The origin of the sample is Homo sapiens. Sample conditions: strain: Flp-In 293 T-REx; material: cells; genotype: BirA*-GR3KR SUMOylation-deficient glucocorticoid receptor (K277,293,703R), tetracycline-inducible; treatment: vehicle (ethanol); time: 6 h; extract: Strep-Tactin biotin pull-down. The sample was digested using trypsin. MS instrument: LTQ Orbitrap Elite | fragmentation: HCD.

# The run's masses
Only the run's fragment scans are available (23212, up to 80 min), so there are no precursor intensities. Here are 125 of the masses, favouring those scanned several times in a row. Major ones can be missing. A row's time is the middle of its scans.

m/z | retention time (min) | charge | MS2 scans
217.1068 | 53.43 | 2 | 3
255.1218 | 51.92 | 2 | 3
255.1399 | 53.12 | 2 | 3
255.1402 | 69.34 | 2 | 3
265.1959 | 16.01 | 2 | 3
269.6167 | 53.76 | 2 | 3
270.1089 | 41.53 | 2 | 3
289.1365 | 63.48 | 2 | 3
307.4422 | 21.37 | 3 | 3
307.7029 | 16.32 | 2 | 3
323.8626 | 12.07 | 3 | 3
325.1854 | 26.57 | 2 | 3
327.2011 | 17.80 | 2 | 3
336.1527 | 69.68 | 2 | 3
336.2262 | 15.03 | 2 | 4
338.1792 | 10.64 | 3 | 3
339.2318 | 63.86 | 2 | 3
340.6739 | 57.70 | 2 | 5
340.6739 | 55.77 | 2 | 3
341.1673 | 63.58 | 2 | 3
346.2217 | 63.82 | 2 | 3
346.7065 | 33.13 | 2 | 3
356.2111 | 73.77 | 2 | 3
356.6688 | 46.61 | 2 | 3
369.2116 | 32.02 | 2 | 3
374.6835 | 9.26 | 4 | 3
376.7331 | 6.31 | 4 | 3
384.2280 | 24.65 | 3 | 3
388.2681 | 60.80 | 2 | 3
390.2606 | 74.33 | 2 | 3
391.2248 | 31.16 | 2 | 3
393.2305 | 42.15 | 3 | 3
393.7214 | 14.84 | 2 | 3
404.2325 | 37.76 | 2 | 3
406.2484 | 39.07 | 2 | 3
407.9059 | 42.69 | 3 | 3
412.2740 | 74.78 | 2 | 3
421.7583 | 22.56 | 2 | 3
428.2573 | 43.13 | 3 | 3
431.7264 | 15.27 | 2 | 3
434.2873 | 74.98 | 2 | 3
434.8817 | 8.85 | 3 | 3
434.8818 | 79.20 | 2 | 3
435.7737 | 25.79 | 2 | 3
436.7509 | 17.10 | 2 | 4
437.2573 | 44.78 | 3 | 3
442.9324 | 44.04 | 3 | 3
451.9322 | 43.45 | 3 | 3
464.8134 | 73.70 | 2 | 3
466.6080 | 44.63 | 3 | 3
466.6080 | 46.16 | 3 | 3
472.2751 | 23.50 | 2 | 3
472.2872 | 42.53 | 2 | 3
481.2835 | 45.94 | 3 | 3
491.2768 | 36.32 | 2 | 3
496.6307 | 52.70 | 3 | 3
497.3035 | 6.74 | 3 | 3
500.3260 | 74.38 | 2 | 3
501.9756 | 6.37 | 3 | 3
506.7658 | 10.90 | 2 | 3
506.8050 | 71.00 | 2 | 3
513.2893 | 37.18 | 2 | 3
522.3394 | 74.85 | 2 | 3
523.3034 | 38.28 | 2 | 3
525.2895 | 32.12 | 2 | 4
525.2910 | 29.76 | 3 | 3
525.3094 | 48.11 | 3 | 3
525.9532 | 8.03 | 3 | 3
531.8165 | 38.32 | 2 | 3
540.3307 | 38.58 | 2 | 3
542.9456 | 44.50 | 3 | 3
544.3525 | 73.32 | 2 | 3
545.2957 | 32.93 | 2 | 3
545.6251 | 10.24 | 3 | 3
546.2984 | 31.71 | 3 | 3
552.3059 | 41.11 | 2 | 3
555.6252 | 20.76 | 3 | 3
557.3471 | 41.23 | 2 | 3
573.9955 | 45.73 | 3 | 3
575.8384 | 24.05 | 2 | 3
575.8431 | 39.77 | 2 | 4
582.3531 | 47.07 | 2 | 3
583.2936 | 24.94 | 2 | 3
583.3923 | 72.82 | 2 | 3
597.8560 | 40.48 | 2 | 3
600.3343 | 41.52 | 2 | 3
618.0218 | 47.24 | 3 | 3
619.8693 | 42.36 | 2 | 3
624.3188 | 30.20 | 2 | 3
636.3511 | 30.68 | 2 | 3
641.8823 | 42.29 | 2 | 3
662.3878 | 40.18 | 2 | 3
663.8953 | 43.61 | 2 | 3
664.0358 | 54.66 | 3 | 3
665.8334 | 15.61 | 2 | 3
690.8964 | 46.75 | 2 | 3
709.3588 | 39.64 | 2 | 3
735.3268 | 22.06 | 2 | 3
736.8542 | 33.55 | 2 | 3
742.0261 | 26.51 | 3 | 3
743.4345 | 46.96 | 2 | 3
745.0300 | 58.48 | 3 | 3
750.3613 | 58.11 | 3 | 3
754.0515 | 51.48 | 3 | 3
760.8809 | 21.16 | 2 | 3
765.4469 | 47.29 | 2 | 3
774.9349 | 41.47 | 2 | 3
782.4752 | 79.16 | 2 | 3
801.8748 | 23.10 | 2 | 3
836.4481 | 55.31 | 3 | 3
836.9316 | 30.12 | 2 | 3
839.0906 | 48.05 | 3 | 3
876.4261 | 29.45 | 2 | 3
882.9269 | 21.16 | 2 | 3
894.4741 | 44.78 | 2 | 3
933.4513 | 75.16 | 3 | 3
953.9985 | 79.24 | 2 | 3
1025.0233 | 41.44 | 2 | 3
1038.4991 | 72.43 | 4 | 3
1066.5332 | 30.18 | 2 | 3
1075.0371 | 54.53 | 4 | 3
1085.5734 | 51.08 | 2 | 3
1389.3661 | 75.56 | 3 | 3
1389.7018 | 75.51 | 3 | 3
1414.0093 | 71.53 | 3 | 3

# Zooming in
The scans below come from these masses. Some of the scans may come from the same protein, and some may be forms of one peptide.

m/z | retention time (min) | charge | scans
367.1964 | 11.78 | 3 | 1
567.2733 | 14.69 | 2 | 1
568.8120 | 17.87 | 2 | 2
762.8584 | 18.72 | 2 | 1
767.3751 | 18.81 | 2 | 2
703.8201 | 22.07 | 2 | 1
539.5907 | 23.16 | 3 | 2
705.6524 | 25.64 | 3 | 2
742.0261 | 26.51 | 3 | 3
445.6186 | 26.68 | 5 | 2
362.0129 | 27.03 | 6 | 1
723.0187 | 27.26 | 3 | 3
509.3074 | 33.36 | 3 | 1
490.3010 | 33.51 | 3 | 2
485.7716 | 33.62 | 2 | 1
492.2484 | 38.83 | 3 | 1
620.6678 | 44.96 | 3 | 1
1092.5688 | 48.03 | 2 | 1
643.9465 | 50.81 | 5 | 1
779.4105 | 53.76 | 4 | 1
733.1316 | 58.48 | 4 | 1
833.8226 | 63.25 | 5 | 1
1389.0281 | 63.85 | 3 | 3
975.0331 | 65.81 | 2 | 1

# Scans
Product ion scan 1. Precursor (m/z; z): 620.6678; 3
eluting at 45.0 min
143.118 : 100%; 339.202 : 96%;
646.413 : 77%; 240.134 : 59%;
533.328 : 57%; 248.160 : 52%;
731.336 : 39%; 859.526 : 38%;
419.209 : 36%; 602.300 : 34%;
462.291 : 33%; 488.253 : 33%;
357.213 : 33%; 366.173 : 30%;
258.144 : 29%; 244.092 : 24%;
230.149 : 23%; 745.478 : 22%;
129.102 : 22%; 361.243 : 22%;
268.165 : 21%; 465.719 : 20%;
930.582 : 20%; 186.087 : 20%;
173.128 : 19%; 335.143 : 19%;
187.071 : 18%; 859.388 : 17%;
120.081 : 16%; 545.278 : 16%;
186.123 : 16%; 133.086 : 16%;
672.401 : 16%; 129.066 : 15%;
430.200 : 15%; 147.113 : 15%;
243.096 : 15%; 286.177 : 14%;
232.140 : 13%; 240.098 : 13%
Proposed sequence: [Carbamidomethyl]-ISVMGGEQAANVLATITK (moderate, 75%); anything else (very low, 25%)
Protein: Methylcrotonoyl-CoA carboxylase beta chain, mitochondrial (MCCC2, Q9HCC0), if the peptide is right
Fragment matches: 129.102: y1-H2O, 143.118: a1, 147.113: y1, 186.087: internal AN, 187.071: internal GE, 230.149: a2, 240.134: b2-H2O, 244.092: internal GGE, 248.160: y2, 258.144: b2, 268.165: internal LAT-H2O, 286.177: internal LAT, 339.202: b3-H2O, 357.213: b3, 361.243: y3, 462.291: y4, 488.253: b4, 533.328: y5, 545.278: b5, 602.300: b6, 646.413: y6, 731.336: b7, 745.478: y7, 859.388: b8, 859.526: y8

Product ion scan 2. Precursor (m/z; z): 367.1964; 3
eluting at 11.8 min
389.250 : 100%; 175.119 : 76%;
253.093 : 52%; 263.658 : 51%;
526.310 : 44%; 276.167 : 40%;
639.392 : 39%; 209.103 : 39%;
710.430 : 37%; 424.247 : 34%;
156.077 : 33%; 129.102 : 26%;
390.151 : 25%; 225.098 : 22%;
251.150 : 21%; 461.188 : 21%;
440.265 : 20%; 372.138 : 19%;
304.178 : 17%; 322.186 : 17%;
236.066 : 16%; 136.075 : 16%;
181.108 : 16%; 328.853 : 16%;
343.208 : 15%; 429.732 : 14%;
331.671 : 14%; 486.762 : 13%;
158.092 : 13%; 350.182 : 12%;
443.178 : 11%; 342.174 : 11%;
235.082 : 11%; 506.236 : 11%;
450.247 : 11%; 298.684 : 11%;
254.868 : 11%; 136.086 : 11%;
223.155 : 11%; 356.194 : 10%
Proposed sequence: DHHALHLTR (very high, 99%)
Protein: Methylcrotonoyl-CoA carboxylase beta chain, mitochondrial (MCCC2, Q9HCC0)
Fragment matches: 158.092: y1-NH3, 175.119: y1, 181.108: internal HA-CO, 209.103: internal HA, 223.155: internal LH-CO, 225.098: a2, 235.082: b2-H2O, 251.150: internal LH, 253.093: b2, 263.658: y4^2, 276.167: y2, 322.186: internal HAL, 328.853: y8^3, 372.138: b3-H2O, 389.250: y3, 390.151: b3, 424.247: y7^2, 443.178: b4-H2O, 461.188: b4, 526.310: y4, 639.392: y5, 710.430: y6

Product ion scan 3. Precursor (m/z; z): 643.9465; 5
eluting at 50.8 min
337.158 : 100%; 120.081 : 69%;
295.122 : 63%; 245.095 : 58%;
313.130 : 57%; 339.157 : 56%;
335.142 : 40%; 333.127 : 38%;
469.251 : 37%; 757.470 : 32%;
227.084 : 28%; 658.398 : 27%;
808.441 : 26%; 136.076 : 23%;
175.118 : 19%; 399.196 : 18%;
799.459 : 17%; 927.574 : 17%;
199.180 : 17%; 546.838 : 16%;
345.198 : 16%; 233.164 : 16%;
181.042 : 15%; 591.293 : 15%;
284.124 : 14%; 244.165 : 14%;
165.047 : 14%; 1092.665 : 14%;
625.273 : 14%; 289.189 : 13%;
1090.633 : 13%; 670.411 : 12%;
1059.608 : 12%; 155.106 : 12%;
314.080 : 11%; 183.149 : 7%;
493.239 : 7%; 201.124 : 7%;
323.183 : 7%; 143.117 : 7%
Proposed sequence: KLDVTIEPSEEPLFPADELYGIVGANLKR at M+2 (high, 90%)
Protein: Methylcrotonoyl-CoA carboxylase beta chain, mitochondrial (MCCC2, Q9HCC0)
Fragment matches: 120.081: F immonium, 136.076: Y immonium, 175.118: y1, 284.124: internal PAD, 658.398: y6, 670.411: b6, 757.470: y7, 799.459: b7, 808.441: y15^2, 927.574: y9, 1090.633: y10

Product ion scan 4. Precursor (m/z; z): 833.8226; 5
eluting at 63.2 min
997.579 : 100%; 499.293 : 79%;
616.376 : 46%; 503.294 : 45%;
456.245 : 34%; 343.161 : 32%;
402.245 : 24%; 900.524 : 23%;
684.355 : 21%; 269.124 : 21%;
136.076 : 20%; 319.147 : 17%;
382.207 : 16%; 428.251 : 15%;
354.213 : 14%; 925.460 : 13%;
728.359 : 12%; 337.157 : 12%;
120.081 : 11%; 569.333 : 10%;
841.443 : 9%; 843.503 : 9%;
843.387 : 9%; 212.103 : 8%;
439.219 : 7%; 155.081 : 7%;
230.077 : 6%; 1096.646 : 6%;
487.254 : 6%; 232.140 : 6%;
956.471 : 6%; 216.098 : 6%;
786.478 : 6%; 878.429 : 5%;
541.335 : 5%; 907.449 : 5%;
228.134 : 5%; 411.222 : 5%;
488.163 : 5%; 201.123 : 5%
Proposed sequence: IDNLIDPGSPFLELSQFAGYQLYDNEEVPGGGIITGIGR (high, 90%)
Protein: Methylcrotonoyl-CoA carboxylase beta chain, mitochondrial (MCCC2, Q9HCC0)
Fragment matches: 120.081: F immonium, 136.076: Y immonium, 155.081: internal PG, 201.123: a2, 212.103: internal PGG, 216.098: internal SQ, 228.134: internal NL, 230.077: internal DN, 232.140: y2, 269.124: internal PGGG, 343.161: b3, 382.207: internal PGGGI, 402.245: y4, 428.251: a4, 439.219: b4-NH3, 456.245: b4, 487.254: internal PFLE, 488.163: internal DNEE, 499.293: y11^2, 503.294: y5, 541.335: a5, 569.333: b5, 616.376: y6, 684.355: b6, 786.478: y8, 843.503: y9, 900.524: y10, 907.449: b9-H2O, 925.460: b9, 997.579: y11, 1096.646: y12

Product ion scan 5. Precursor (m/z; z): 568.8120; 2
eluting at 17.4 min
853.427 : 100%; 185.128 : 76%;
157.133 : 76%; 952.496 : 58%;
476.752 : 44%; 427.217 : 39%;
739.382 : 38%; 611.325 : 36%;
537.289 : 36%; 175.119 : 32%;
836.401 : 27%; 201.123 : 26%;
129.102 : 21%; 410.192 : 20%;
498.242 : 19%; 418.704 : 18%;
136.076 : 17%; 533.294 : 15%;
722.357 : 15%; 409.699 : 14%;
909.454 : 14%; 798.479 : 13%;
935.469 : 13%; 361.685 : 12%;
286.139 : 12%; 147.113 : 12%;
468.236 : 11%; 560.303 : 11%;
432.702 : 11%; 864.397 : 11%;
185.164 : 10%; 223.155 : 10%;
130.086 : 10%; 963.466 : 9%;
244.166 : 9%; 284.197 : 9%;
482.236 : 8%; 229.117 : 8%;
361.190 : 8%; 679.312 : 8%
Proposed sequence: ALVNQLH[Carbamidomethyl]ER (low, 60%); ALVNQLHE[Carbamidomethyl]R (very low, 15%); anything else (very low, 25%)
Positional isomers that this scan does not fully resolve.
Protein: Methylcrotonoyl-CoA carboxylase beta chain, mitochondrial (MCCC2, Q9HCC0), if the peptide is right
Fragment matches for the leading candidate: 157.133: a2, 175.119: y1, 185.128: b2, 284.197: b3, 361.190: y5-H2O^2, 361.685: y5-NH3^2, 418.704: y6-NH3^2, 427.217: y6^2, 468.236: y7-NH3^2, 476.752: y7^2, 498.242: y3, 533.294: y8^2, 560.303: precursor-NH3^2, 611.325: y4, 722.357: y5-NH3, 739.382: y5, 836.401: y6-NH3, 853.427: y6, 935.469: y7-NH3, 952.496: y7

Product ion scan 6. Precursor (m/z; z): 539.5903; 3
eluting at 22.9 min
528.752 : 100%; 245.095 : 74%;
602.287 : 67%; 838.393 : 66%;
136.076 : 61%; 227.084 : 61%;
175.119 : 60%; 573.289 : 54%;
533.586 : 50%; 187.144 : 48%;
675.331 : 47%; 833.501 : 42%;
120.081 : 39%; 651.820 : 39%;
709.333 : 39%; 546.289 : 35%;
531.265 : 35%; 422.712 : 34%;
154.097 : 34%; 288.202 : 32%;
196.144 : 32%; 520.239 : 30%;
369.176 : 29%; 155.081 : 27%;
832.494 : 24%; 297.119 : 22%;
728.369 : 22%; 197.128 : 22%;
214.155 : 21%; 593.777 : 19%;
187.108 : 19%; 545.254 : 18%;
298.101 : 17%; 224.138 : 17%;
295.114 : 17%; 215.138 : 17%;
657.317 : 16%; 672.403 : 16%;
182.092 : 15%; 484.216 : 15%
Proposed sequence: QADVFPDRDH[Carbamidomethyl]FGR (moderate, 70%); anything else (very low, 30%)
Protein: Methylcrotonoyl-CoA carboxylase beta chain, mitochondrial (MCCC2, Q9HCC0), if the peptide is right
Fragment matches: 120.081: F immonium, 175.119: y1, 182.092: b2-H2O, 297.119: b3-H2O, 298.101: b3-NH3, 422.712: y6^2, 484.216: internal PDRD, 520.239: y8-NH3^2, 528.752: y8^2, 533.586: precursor-H2O^3, 573.289: y4, 593.777: y9-NH3^2, 602.287: y9^2, 651.820: y10^2, 709.333: y11^2

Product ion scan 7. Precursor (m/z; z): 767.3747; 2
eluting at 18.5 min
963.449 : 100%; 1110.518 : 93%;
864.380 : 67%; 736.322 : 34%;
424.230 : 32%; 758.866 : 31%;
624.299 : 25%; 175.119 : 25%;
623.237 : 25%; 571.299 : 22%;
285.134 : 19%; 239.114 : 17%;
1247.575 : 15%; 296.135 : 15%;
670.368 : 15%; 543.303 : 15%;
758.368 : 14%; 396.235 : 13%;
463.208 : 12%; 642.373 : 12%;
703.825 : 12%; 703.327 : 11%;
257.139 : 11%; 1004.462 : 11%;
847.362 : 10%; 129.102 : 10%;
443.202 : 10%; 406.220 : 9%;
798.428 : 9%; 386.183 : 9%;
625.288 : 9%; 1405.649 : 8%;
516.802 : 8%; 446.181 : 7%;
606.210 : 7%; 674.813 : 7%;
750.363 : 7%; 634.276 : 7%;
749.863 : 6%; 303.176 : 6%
Proposed sequence: KGTHFVQLC[Carbamidomethyl]C[Carbamidomethyl]QR (very high, 99%)
Protein: Methylcrotonoyl-CoA carboxylase beta chain, mitochondrial (MCCC2, Q9HCC0)
Fragment matches: 175.119: y1, 239.114: internal TH, 257.139: internal HF-CO, 285.134: internal HF, 296.135: internal GTH, 303.176: y2, 386.183: internal THF, 396.235: a4, 406.220: b4-H2O, 424.230: b4, 443.202: internal GTHF, 446.181: y3-NH3, 463.208: y3, 543.303: a5, 571.299: b5, 606.210: y4-NH3, 623.237: y4, 642.373: a6, 670.368: b6, 674.813: y10^2, 703.327: y11^2, 703.825: y11^2 13C, 736.322: y5, 758.368: precursor-H2O^2, 758.866: precursor-NH3^2, 798.428: b7, 847.362: y6-NH3, 864.380: y6, 963.449: y7, 1110.518: y8, 1247.575: y9, 1405.649: y11

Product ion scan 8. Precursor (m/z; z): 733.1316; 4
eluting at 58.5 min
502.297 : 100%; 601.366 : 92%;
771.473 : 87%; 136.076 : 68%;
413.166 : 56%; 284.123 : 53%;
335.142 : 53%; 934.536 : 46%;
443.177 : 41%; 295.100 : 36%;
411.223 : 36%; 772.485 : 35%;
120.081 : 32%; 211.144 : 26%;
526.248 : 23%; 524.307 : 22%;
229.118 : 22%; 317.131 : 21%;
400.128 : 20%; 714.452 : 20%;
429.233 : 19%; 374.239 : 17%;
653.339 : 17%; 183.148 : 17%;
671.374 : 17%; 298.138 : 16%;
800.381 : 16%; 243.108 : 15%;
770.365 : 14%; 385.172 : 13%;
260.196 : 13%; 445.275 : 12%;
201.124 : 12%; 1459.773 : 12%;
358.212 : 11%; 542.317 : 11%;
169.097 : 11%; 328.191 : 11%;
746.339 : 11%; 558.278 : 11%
Proposed sequence: LDVTIEPSEEPLFPADELYGIVGANLK (very high, 99%)
Protein: Methylcrotonoyl-CoA carboxylase beta chain, mitochondrial (MCCC2, Q9HCC0)
Fragment matches: 120.081: F immonium, 136.076: Y immonium, 169.097: internal PA, 183.148: internal PL-CO, 201.124: a2, 211.144: internal PL, 229.118: b2, 243.108: internal GAN, 260.196: y2, 284.123: internal PAD, 328.191: b3, 358.212: internal PLF, 374.239: y3, 411.223: b4-H2O, 413.166: internal PADE, 429.233: b4, 443.177: internal EPSE, 445.275: y4, 502.297: y5, 524.307: y10^2, 526.248: internal PADEL, 542.317: b5, 601.366: y6, 714.452: y7, 771.473: y8, 934.536: y9, 1459.773: y14

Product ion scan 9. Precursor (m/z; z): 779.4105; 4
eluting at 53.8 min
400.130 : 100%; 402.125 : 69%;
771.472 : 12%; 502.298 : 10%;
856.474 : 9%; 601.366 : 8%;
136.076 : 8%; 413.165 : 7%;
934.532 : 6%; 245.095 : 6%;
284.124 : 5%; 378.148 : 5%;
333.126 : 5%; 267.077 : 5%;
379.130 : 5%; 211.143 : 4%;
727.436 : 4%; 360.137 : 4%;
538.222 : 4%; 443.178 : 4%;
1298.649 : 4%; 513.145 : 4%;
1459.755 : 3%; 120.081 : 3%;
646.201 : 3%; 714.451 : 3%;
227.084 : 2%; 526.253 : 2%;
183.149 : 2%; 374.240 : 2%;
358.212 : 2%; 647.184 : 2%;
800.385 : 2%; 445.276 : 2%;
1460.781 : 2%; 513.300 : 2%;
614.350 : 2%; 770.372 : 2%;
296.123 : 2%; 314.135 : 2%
Proposed sequence: [Carbamidomethyl]-KLDVTIEPSEEPLFPADELYGIVGANLK (very low, 35%); anything else (moderate, 65%)
Protein: Methylcrotonoyl-CoA carboxylase beta chain, mitochondrial (MCCC2, Q9HCC0), if the peptide is right
Fragment matches: 120.081: F immonium, 136.076: Y immonium, 284.124: internal PAD, 296.123: internal EPS-H2O, 314.135: internal EPS, 358.212: internal PLF, 374.240: y3, 413.165: internal PADE, 443.178: internal EPSE, 445.276: y4, 502.298: y5, 513.300: b4, 526.253: internal PADEL, 601.366: y6, 614.350: b5, 714.451: y7, 727.436: b6, 771.472: y8, 856.474: b7, 934.532: y9, 1298.649: b11

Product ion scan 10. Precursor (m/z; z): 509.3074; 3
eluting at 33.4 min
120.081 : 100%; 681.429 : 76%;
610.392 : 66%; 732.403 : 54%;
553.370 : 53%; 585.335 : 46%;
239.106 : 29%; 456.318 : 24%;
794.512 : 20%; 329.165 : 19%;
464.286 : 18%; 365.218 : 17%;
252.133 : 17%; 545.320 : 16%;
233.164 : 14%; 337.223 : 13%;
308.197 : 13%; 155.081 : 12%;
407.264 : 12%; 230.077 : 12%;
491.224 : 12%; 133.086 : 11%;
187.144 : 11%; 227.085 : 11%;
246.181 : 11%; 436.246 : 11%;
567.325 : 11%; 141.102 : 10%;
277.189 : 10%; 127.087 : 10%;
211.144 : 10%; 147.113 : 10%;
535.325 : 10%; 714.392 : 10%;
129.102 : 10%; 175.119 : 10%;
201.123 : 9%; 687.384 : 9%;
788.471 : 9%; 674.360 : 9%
Proposed sequence: [Carbamidomethyl]-KQGTIFLAGPPLVK (moderate, 65%); anything else (very low, 35%)
Protein: Methylcrotonoyl-CoA carboxylase beta chain, mitochondrial (MCCC2, Q9HCC0), if the peptide is right
Fragment matches: 120.081: F immonium, 127.087: internal GP-CO, 129.102: y1-H2O, 147.113: y1, 155.081: internal GP, 211.144: internal PL, 246.181: y2, 252.133: internal GPP, 277.189: y5^2, 308.197: internal PPL, 365.218: internal GPPL, 407.264: internal PPLV, 456.318: y4, 553.370: y5, 567.325: b5-H2O, 585.335: b5, 610.392: y6, 681.429: y7, 714.392: b6-H2O, 732.403: b6, 794.512: y8

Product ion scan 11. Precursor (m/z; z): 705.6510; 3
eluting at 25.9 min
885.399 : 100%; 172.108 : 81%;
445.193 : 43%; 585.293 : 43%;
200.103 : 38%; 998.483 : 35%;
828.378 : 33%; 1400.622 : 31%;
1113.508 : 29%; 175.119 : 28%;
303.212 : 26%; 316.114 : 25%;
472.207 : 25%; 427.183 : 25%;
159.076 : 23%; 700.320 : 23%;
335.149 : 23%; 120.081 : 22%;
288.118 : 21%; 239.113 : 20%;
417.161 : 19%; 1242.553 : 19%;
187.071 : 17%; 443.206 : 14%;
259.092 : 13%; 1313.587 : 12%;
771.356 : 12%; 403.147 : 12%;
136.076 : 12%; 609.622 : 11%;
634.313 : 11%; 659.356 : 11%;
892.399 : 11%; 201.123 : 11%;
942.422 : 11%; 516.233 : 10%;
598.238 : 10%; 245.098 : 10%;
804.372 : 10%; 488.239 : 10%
Proposed sequence: [Carbamidomethyl]-AATGEEVSAEDLGGADLHC[Carbamidomethyl]R (moderate, 70%); anything else (very low, 30%)
Protein: Methylcrotonoyl-CoA carboxylase beta chain, mitochondrial (MCCC2, Q9HCC0), if the peptide is right
Fragment matches: 159.076: internal TG, 172.108: a2, 175.119: y1, 187.071: internal GE, 200.103: b2, 259.092: internal EE, 288.118: internal TGE, 316.114: internal GEE, 335.149: y2, 403.147: internal SAED, 417.161: internal TGEE, 443.206: y8^2, 445.193: internal EEVS, 472.207: y3, 585.293: y4, 700.320: y5, 771.356: y6, 828.378: y7, 885.399: y8, 998.483: y9, 1113.508: y10, 1242.553: y11, 1313.587: y12, 1400.622: y13

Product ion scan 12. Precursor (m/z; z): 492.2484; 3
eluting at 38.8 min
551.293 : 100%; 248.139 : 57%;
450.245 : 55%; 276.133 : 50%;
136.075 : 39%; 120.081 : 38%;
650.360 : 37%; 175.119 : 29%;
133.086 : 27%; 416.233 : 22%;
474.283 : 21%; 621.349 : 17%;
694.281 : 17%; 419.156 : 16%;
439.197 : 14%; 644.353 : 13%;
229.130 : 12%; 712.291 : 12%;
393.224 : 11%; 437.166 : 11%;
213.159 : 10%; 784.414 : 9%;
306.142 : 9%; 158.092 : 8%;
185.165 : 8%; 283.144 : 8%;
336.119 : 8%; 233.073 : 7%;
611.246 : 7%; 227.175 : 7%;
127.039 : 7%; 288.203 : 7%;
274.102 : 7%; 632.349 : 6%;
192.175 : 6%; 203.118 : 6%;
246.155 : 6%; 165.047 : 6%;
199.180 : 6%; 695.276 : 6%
Proposed sequence: [Carbamidomethyl]-AFYGDTLVTGFAR (moderate, 75%); anything else (very low, 25%)
Protein: Methylcrotonoyl-CoA carboxylase beta chain, mitochondrial (MCCC2, Q9HCC0), if the peptide is right
Fragment matches: 120.081: F immonium, 136.075: Y immonium, 158.092: y1-NH3, 175.119: y1, 185.165: internal LV-CO, 213.159: internal LV, 229.130: y2-NH3, 246.155: y2, 248.139: a2, 274.102: internal GDT, 276.133: b2, 306.142: internal TGF, 336.119: internal YGD, 393.224: y3, 437.166: internal YGDT, 439.197: b3, 450.245: y4, 551.293: y5, 611.246: b5, 632.349: y6-H2O, 650.360: y6, 694.281: b6-H2O, 712.291: b6

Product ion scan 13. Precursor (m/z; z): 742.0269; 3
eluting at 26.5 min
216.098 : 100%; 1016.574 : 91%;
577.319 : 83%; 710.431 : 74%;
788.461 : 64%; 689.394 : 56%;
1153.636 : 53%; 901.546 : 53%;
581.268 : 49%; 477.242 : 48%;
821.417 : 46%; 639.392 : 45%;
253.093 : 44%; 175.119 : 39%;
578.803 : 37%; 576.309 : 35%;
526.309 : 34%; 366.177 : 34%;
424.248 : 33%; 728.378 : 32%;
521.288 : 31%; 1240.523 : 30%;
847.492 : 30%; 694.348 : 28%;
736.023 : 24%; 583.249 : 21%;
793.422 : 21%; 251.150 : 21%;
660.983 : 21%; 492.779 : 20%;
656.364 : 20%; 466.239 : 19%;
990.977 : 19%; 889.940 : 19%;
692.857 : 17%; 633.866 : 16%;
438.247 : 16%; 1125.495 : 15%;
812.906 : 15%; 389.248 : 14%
Proposed sequence: SGVSDHWALDDH[Carbamidomethyl]HALHLTR (low, 40%); SGVSDHWALDD[Carbamidomethyl]HHALHLTR (very low, 25%); SGVSDHWALD[Carbamidomethyl]DHHALHLTR (very low, 10%); anything else (very low, 25%)
Positional isomers that this scan does not fully resolve.
Protein: Methylcrotonoyl-CoA carboxylase beta chain, mitochondrial (MCCC2, Q9HCC0), if the peptide is right
Fragment matches for the leading candidate: 175.119: y1, 389.248: y3, 424.248: y7^2, 521.288: y8^2, 526.309: y4, 578.803: y9^2, 583.249: b6, 639.392: y5, 660.983: y16^3, 692.857: y11^2, 710.431: y6, 728.378: y12^2, 736.023: precursor-H2O^3, 812.906: y13-NH3^2, 821.417: y13^2, 847.492: y7, 889.940: y14^2, 990.977: y16^2

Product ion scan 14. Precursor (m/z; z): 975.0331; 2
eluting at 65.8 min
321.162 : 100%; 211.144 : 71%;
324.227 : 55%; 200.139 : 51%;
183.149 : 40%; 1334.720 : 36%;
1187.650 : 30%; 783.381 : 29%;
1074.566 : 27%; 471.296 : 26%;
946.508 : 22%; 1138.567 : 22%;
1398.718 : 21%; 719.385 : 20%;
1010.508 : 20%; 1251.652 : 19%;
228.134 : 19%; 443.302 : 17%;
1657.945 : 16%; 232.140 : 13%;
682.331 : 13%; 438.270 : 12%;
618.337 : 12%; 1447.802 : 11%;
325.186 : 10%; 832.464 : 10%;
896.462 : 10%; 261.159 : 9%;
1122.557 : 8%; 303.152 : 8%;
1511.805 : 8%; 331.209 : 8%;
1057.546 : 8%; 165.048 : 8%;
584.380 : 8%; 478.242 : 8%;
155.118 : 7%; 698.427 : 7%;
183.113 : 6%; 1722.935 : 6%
Proposed sequence: NIPLLFLQNITGFM[Oxidation]VGR (very high, 99%)
Protein: Methylcrotonoyl-CoA carboxylase beta chain, mitochondrial (MCCC2, Q9HCC0)
Fragment matches: 200.139: a2, 228.134: b2, 232.140: y2, 324.227: internal IPL, 325.186: b3, 331.209: y3, 438.270: b4, 471.296: internal PLLF, 478.242: y4, 584.380: internal PLLFL, 618.337: y6-CH4SO, 682.331: y6, 698.427: b6, 719.385: y7-CH4SO, 783.381: y7, 832.464: y8-CH4SO, 896.462: y8, 946.508: y9-CH4SO, 1010.508: y9, 1074.566: y10-CH4SO, 1138.567: y10, 1187.650: y11-CH4SO, 1251.652: y11, 1334.720: y12-CH4SO, 1398.718: y12, 1447.802: y13-CH4SO, 1511.805: y13, 1657.945: y15-CH4SO

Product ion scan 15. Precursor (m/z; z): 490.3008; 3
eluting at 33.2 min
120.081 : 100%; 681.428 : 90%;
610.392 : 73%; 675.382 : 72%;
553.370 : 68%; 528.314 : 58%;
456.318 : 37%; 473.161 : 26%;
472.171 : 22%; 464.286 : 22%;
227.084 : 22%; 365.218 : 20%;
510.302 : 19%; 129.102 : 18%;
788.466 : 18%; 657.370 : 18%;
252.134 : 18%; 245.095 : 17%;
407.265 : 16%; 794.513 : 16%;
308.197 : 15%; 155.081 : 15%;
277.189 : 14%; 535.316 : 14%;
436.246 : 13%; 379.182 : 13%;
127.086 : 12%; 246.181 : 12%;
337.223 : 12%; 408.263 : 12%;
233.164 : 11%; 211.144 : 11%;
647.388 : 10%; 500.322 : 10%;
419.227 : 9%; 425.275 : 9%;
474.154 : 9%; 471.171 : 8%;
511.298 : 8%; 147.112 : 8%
Proposed sequence: KQGTIFLAGPPLVK (very high, 99%)
Protein: Methylcrotonoyl-CoA carboxylase beta chain, mitochondrial (MCCC2, Q9HCC0)
Fragment matches: 120.081: b2-H2O^2, 127.086: internal GP-CO, 129.102: y1-H2O, 147.112: y1, 155.081: internal GP, 211.144: internal PL, 246.181: y2, 252.134: internal GPP, 277.189: y5^2, 308.197: internal PPL, 365.218: internal GPPL, 407.265: internal PPLV, 419.227: internal GTIF, 456.318: y4, 500.322: a5, 510.302: b5-H2O, 528.314: b5, 553.370: y5, 610.392: y6, 647.388: a6, 657.370: b6-H2O, 675.382: b6, 681.428: y7, 788.466: b7, 794.513: y8

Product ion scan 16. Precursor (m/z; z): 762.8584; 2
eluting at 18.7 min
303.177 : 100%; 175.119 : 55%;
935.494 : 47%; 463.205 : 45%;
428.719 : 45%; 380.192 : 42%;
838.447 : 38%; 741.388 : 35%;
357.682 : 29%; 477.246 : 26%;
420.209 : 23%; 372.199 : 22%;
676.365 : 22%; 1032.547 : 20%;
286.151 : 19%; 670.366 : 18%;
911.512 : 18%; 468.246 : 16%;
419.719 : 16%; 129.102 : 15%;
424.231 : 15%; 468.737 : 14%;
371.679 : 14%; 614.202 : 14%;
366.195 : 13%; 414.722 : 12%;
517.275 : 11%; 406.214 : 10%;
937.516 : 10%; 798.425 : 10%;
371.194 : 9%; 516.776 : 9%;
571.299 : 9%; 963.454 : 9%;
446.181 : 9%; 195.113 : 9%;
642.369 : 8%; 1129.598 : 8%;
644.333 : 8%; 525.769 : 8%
Compared with scan 7, this peptide measures about 9.03 Da lighter. Shared peaks include scan 7's b4, b5, b6, b7, y1 and y2. Moved by the same mass: that scan's y4 to 614.202.
Proposed sequence: KGTHFVQLC[Carbamidomethyl]C[Trioxidation]QR (high, 90%)
Protein: Methylcrotonoyl-CoA carboxylase beta chain, mitochondrial (MCCC2, Q9HCC0)
Fragment matches: 175.119: y1, 286.151: y2-NH3, 303.177: y2, 424.231: b4, 571.299: b5, 614.202: y4, 642.369: a6, 670.366: b6, 798.425: b7, 911.512: b8

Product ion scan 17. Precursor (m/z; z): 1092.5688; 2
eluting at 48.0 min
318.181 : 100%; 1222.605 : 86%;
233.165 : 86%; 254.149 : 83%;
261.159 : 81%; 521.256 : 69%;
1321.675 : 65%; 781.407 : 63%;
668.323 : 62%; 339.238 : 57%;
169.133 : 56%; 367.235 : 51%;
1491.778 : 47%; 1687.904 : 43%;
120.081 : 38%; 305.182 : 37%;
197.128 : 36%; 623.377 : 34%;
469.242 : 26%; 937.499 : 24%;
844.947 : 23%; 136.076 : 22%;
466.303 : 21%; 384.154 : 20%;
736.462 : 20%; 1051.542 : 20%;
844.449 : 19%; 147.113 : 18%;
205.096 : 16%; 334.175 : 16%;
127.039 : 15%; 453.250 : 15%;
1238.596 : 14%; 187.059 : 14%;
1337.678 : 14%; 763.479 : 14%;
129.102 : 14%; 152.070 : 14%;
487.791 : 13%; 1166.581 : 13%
Proposed sequence: no reliable match

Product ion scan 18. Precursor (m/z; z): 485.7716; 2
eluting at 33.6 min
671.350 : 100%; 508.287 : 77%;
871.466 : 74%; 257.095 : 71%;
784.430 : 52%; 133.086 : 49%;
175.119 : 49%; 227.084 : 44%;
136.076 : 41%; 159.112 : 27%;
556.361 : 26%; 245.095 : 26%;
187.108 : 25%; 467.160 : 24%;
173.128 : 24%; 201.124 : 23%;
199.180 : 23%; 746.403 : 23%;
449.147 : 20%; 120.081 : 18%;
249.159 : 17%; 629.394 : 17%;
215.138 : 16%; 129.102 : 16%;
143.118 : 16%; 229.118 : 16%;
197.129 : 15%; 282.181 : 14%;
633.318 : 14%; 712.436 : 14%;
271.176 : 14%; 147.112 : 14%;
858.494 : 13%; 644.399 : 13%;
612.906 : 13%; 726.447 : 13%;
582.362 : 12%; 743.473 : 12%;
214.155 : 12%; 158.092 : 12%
Proposed sequence: VSLYGYLR (very high, 99%)
Protein: Ribosome biogenesis protein BMS1 homolog (BMS1, Q14692)
Fragment matches: 136.076: Y immonium, 158.092: y1-NH3, 159.112: a2, 173.128: internal SL-CO, 175.119: y1, 187.108: b2, 201.124: internal SL, 271.176: y2-NH3, 282.181: b3-H2O, 508.287: y4, 671.350: y5, 784.430: y6, 871.466: y7

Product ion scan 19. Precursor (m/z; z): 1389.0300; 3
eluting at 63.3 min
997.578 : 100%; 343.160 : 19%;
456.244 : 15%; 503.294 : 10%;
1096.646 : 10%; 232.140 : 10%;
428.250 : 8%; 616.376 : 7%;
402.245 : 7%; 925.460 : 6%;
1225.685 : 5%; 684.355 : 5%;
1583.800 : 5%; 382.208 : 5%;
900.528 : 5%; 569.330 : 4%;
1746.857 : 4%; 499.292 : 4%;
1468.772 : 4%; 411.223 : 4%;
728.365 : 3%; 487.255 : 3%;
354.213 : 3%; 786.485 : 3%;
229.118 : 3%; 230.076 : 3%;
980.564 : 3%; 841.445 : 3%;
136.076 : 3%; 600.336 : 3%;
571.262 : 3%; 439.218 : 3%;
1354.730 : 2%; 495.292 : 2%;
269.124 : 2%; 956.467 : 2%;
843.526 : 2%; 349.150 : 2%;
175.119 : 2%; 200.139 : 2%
The same neutral mass as scan 4, in a different charge state and at about the same time. Shared peaks include that scan's y4, y5, y6, y8, y10, y11, y11^2 and y12.
Proposed sequence: IDNLIDPGSPFLELSQFAGYQLYDNEEVPGGGIITGIGR (very high, 99%)
Protein: Methylcrotonoyl-CoA carboxylase beta chain, mitochondrial (MCCC2, Q9HCC0)
Fragment matches: 136.076: Y immonium, 175.119: y1, 229.118: b2, 230.076: internal DN, 232.140: y2, 269.124: internal PGGG, 343.160: b3, 349.150: internal GYQ, 382.208: internal PGGGI, 402.245: y4, 428.250: a4, 439.218: b4-NH3, 456.244: b4, 487.255: internal PFLE, 495.292: internal PGGGII, 499.292: y11^2, 503.294: y5, 569.330: b5, 600.336: internal PFLEL, 616.376: y6, 684.355: b6, 786.485: y8, 900.528: y10, 925.460: b9, 997.578: y11, 1096.646: y12, 1225.685: y13, 1354.730: y14, 1468.772: y15, 1583.800: y16, 1746.857: y17

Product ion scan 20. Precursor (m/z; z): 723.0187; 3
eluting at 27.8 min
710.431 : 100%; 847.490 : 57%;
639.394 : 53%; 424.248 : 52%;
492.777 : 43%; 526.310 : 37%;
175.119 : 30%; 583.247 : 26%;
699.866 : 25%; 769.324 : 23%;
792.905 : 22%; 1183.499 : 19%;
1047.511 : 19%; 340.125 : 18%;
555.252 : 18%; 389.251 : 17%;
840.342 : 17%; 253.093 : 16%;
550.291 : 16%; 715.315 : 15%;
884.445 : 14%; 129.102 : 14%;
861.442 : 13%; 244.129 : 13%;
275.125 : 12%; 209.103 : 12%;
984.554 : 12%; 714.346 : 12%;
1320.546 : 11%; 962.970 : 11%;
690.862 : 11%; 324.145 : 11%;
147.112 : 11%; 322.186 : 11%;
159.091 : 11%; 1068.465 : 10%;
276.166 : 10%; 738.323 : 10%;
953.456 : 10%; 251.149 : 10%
Compared with scan 2, the neutral mass is about 1067.47 Da heavier. Recurring here: scan 2's y1, y2, y3, y4, y5, y6 and y7^2.
Proposed sequence: SGVSDHWALDDHHALHLTR (very high, 99%)
Protein: Methylcrotonoyl-CoA carboxylase beta chain, mitochondrial (MCCC2, Q9HCC0)
Fragment matches: 159.091: W immonium, 175.119: y1, 209.103: internal HA, 244.129: b3, 251.149: internal LH, 253.093: internal DH, 275.125: internal HH, 276.166: y2, 322.186: internal HAL, 324.145: internal HW, 340.125: internal SDH, 389.251: y3, 424.248: y7^2, 492.777: y8^2, 526.310: y4, 550.291: y9^2, 555.252: a6, 583.247: b6, 639.394: y5, 690.862: y12-H2O^2, 699.866: y12^2, 710.431: y6, 769.324: b7, 792.905: y13^2, 847.490: y7, 861.442: y14^2, 953.456: b9, 984.554: y8, 1068.465: b10, 1183.499: b11

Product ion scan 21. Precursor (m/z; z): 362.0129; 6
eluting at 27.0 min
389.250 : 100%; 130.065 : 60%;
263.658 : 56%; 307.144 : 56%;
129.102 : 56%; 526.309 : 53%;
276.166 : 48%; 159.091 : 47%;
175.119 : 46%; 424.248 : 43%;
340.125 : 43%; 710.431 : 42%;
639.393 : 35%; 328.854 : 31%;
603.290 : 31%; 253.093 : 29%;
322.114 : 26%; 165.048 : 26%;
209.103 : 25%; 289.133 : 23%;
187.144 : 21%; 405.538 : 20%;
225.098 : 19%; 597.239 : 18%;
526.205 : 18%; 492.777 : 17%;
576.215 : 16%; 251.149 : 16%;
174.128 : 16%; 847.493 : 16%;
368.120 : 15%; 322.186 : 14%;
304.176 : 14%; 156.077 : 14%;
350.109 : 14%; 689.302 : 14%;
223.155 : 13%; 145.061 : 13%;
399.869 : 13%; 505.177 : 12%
The same neutral mass as scan 20, at another charge. Recurring here: that scan's y2, y3, y4, y5, y6, y7, y7^2 and y8^2.
Proposed sequence: SGVSDHWALDDHHALHLTR (very high, 99%)
Protein: Methylcrotonoyl-CoA carboxylase beta chain, mitochondrial (MCCC2, Q9HCC0)
Fragment matches: 145.061: b2, 159.091: W immonium, 175.119: y1, 209.103: internal HA, 223.155: internal LH-CO, 225.098: internal DH-CO, 251.149: internal LH, 253.093: internal DH, 263.658: y4^2, 276.166: y2, 322.114: internal SDH-H2O, 322.186: internal HAL, 328.854: y8^3, 340.125: internal SDH, 368.120: internal DDH, 389.250: y3, 405.538: y10^3, 424.248: y7^2, 492.777: y8^2, 505.177: internal DDHH, 526.205: internal SDHW, 526.309: y4, 639.393: y5, 710.431: y6, 847.493: y7

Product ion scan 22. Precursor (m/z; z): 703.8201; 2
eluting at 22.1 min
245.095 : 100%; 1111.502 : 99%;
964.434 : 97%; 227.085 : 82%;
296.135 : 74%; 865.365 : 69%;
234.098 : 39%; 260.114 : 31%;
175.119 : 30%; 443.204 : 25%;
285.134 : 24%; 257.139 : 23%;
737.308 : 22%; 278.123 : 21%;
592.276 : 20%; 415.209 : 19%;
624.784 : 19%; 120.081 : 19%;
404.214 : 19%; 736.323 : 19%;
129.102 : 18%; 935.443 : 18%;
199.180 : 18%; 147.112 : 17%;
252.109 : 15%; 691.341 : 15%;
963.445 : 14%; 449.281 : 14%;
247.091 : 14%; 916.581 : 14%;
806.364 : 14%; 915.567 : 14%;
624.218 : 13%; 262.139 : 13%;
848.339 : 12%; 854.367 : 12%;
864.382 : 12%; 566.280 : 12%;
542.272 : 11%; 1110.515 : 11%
Proposed sequence: GTHFVQLC[Carbamidomethyl]C[Carbamidomethyl]Q[Deamidated]R (very high, 98%)
Protein: Methylcrotonoyl-CoA carboxylase beta chain, mitochondrial (MCCC2, Q9HCC0)
Fragment matches: 120.081: F immonium, 175.119: y1, 257.139: internal HF-CO, 278.123: b3-H2O, 285.134: internal HF, 296.135: b3, 415.209: a4, 443.204: b4, 542.272: b5, 624.218: y4, 624.784: y9^2, 737.308: y5, 848.339: y6-NH3, 865.365: y6, 964.434: y7, 1111.502: y8

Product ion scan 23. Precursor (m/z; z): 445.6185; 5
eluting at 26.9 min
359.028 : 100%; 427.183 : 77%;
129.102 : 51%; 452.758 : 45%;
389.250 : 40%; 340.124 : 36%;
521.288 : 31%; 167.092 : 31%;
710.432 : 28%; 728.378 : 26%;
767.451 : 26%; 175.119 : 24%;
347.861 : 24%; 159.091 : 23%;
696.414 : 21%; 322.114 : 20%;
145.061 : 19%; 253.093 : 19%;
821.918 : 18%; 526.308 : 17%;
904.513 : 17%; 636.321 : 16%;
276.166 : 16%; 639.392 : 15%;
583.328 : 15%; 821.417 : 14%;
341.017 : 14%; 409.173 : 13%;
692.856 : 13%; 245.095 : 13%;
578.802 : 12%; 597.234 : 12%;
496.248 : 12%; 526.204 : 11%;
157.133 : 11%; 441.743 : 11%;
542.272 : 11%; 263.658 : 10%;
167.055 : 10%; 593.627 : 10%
Relative to scan 20, the neutral mass is about 57.02 Da heavier. Recurring here: scan 20's y1, y2, y3, y4, y5 and y6. Moved by the same mass, divided by the ion's charge: scan 20's y7 to 904.513, y7^2 to 452.758, y8^2 to 521.288, y9^2 to 578.802, y12^2 to 728.378.
Proposed sequence: SGVSDHWALDDHH[Carbamidomethyl]ALHLTR (low, 60%); SGVSDHWALDDHHALH[Carbamidomethyl]LTR (very low, 10%); anything else (very low, 30%)
Positional isomers that this scan does not fully resolve.
Protein: Methylcrotonoyl-CoA carboxylase beta chain, mitochondrial (MCCC2, Q9HCC0), if the peptide is right
Fragment matches for the leading candidate: 145.061: b2, 159.091: W immonium, 175.119: y1, 253.093: internal DH, 263.658: y4^2, 276.166: y2, 322.114: internal SDH-H2O, 340.124: internal SDH, 347.861: y8^3, 389.250: y3, 452.758: y7^2, 521.288: y8^2, 526.204: internal SDHW, 526.308: y4, 578.802: y9^2, 593.627: y14^3, 636.321: y10^2, 639.392: y5, 692.856: y11^2, 710.432: y6, 728.378: y12^2, 821.417: y13^2, 821.918: y13^2 13C, 904.513: y7

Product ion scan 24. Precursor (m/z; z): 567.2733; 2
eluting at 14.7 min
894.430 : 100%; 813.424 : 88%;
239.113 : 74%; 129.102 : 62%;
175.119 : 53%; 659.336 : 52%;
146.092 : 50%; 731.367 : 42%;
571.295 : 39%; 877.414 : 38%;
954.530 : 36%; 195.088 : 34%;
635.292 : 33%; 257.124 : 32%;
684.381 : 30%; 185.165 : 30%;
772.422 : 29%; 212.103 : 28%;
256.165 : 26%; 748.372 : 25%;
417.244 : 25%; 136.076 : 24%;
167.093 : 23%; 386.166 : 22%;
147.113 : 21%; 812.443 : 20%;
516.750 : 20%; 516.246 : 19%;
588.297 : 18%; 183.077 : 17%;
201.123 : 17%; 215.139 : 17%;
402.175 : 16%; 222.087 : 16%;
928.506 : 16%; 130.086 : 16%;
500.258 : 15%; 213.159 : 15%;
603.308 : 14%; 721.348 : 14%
Proposed sequence: THYQADIER at M+1 (high, 90%)
Fragment matches: 136.076: Y immonium, 175.119: y1, 239.113: b2, 402.175: b3, 417.244: y3, 516.246: y8^2, 516.750: y8^2 13C, 603.308: y5, 731.367: y6, 894.430: y7

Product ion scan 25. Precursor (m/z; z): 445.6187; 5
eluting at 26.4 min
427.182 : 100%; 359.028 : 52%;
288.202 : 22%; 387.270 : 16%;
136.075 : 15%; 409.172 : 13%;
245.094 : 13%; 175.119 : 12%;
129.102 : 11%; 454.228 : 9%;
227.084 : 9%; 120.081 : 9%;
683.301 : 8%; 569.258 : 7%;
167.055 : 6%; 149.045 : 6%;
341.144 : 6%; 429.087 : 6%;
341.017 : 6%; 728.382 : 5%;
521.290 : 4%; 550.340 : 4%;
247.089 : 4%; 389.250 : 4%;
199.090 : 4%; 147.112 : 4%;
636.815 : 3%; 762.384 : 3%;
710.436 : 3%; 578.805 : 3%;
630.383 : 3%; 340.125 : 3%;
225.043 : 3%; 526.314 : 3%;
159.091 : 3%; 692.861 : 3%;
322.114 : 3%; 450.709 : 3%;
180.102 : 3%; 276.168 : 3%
Proposed sequence: SGVSDHWALDDHH[Carbamidomethyl]ALHLTR (very low, 20%); SGVSDHWALDDH[Carbamidomethyl]HALHLTR (very low, 20%); anything else (low, 60%)
Positional isomers that this scan does not fully resolve.
Protein: Methylcrotonoyl-CoA carboxylase beta chain, mitochondrial (MCCC2, Q9HCC0), if the peptide is right
Fragment matches for the leading candidate: 159.091: W immonium, 175.119: y1, 276.168: y2, 389.250: y3, 521.290: y8^2, 526.314: y4, 578.805: y9^2, 692.861: y11^2, 710.436: y6, 728.382: y12^2

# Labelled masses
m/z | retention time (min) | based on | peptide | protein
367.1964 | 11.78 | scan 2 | DHHALHLTR | MCCC2
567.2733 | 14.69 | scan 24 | THYQADIER at M+1 | -
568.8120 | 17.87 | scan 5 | ALVNQLH[Carbamidomethyl]ER (uncertain) | MCCC2, if the peptide is right
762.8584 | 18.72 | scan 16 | KGTHFVQLC[Carbamidomethyl]C[Trioxidation]QR | MCCC2
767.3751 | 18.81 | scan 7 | KGTHFVQLC[Carbamidomethyl]C[Carbamidomethyl]QR | MCCC2
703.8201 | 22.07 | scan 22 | GTHFVQLC[Carbamidomethyl]C[Carbamidomethyl]Q[Deamidated]R | MCCC2
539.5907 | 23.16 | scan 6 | QADVFPDRDH[Carbamidomethyl]FGR (uncertain) | MCCC2, if the peptide is right
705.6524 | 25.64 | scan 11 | [Carbamidomethyl]-AATGEEVSAEDLGGADLHC[Carbamidomethyl]R (uncertain) | MCCC2, if the peptide is right
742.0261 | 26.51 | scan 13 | SGVSDHWALDDH[Carbamidomethyl]HALHLTR (only a guess) | MCCC2, if the peptide is right
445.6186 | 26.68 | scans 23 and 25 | SGVSDHWALDDHH[Carbamidomethyl]ALHLTR (uncertain) | MCCC2, if the peptide is right
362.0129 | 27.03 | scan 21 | SGVSDHWALDDHHALHLTR | MCCC2
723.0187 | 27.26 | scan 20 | SGVSDHWALDDHHALHLTR | MCCC2
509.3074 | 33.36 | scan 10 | [Carbamidomethyl]-KQGTIFLAGPPLVK (uncertain) | MCCC2, if the peptide is right
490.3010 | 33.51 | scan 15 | KQGTIFLAGPPLVK | MCCC2
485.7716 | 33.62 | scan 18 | VSLYGYLR | BMS1
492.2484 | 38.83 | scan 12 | [Carbamidomethyl]-AFYGDTLVTGFAR (uncertain) | MCCC2, if the peptide is right
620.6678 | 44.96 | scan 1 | [Carbamidomethyl]-ISVMGGEQAANVLATITK (uncertain) | MCCC2, if the peptide is right
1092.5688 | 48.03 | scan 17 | no label | -
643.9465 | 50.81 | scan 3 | KLDVTIEPSEEPLFPADELYGIVGANLKR at M+2 | MCCC2
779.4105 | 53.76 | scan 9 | [Carbamidomethyl]-KLDVTIEPSEEPLFPADELYGIVGANLK (only a guess) | MCCC2, if the peptide is right
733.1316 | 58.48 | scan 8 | LDVTIEPSEEPLFPADELYGIVGANLK | MCCC2
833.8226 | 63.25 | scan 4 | IDNLIDPGSPFLELSQFAGYQLYDNEEVPGGGIITGIGR | MCCC2
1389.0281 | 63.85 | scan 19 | IDNLIDPGSPFLELSQFAGYQLYDNEEVPGGGIITGIGR | MCCC2
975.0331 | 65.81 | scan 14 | NIPLLFLQNITGFM[Oxidation]VGR | MCCC2

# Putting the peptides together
- Scans 2, 3, 4, 7, 8, 14, 15, 16, 19, 20, 21 and 22: 9 peptides of Methylcrotonoyl-CoA carboxylase beta chain, mitochondrial (MCCC2, Q9HCC0). These scans cover residues 87-125, 235-248, 270-288, 299-327 and 383-411 of its 563 residues. Scans 1, 5, 6, 9, 10, 11, 12, 13, 23 and 25 may belong here too.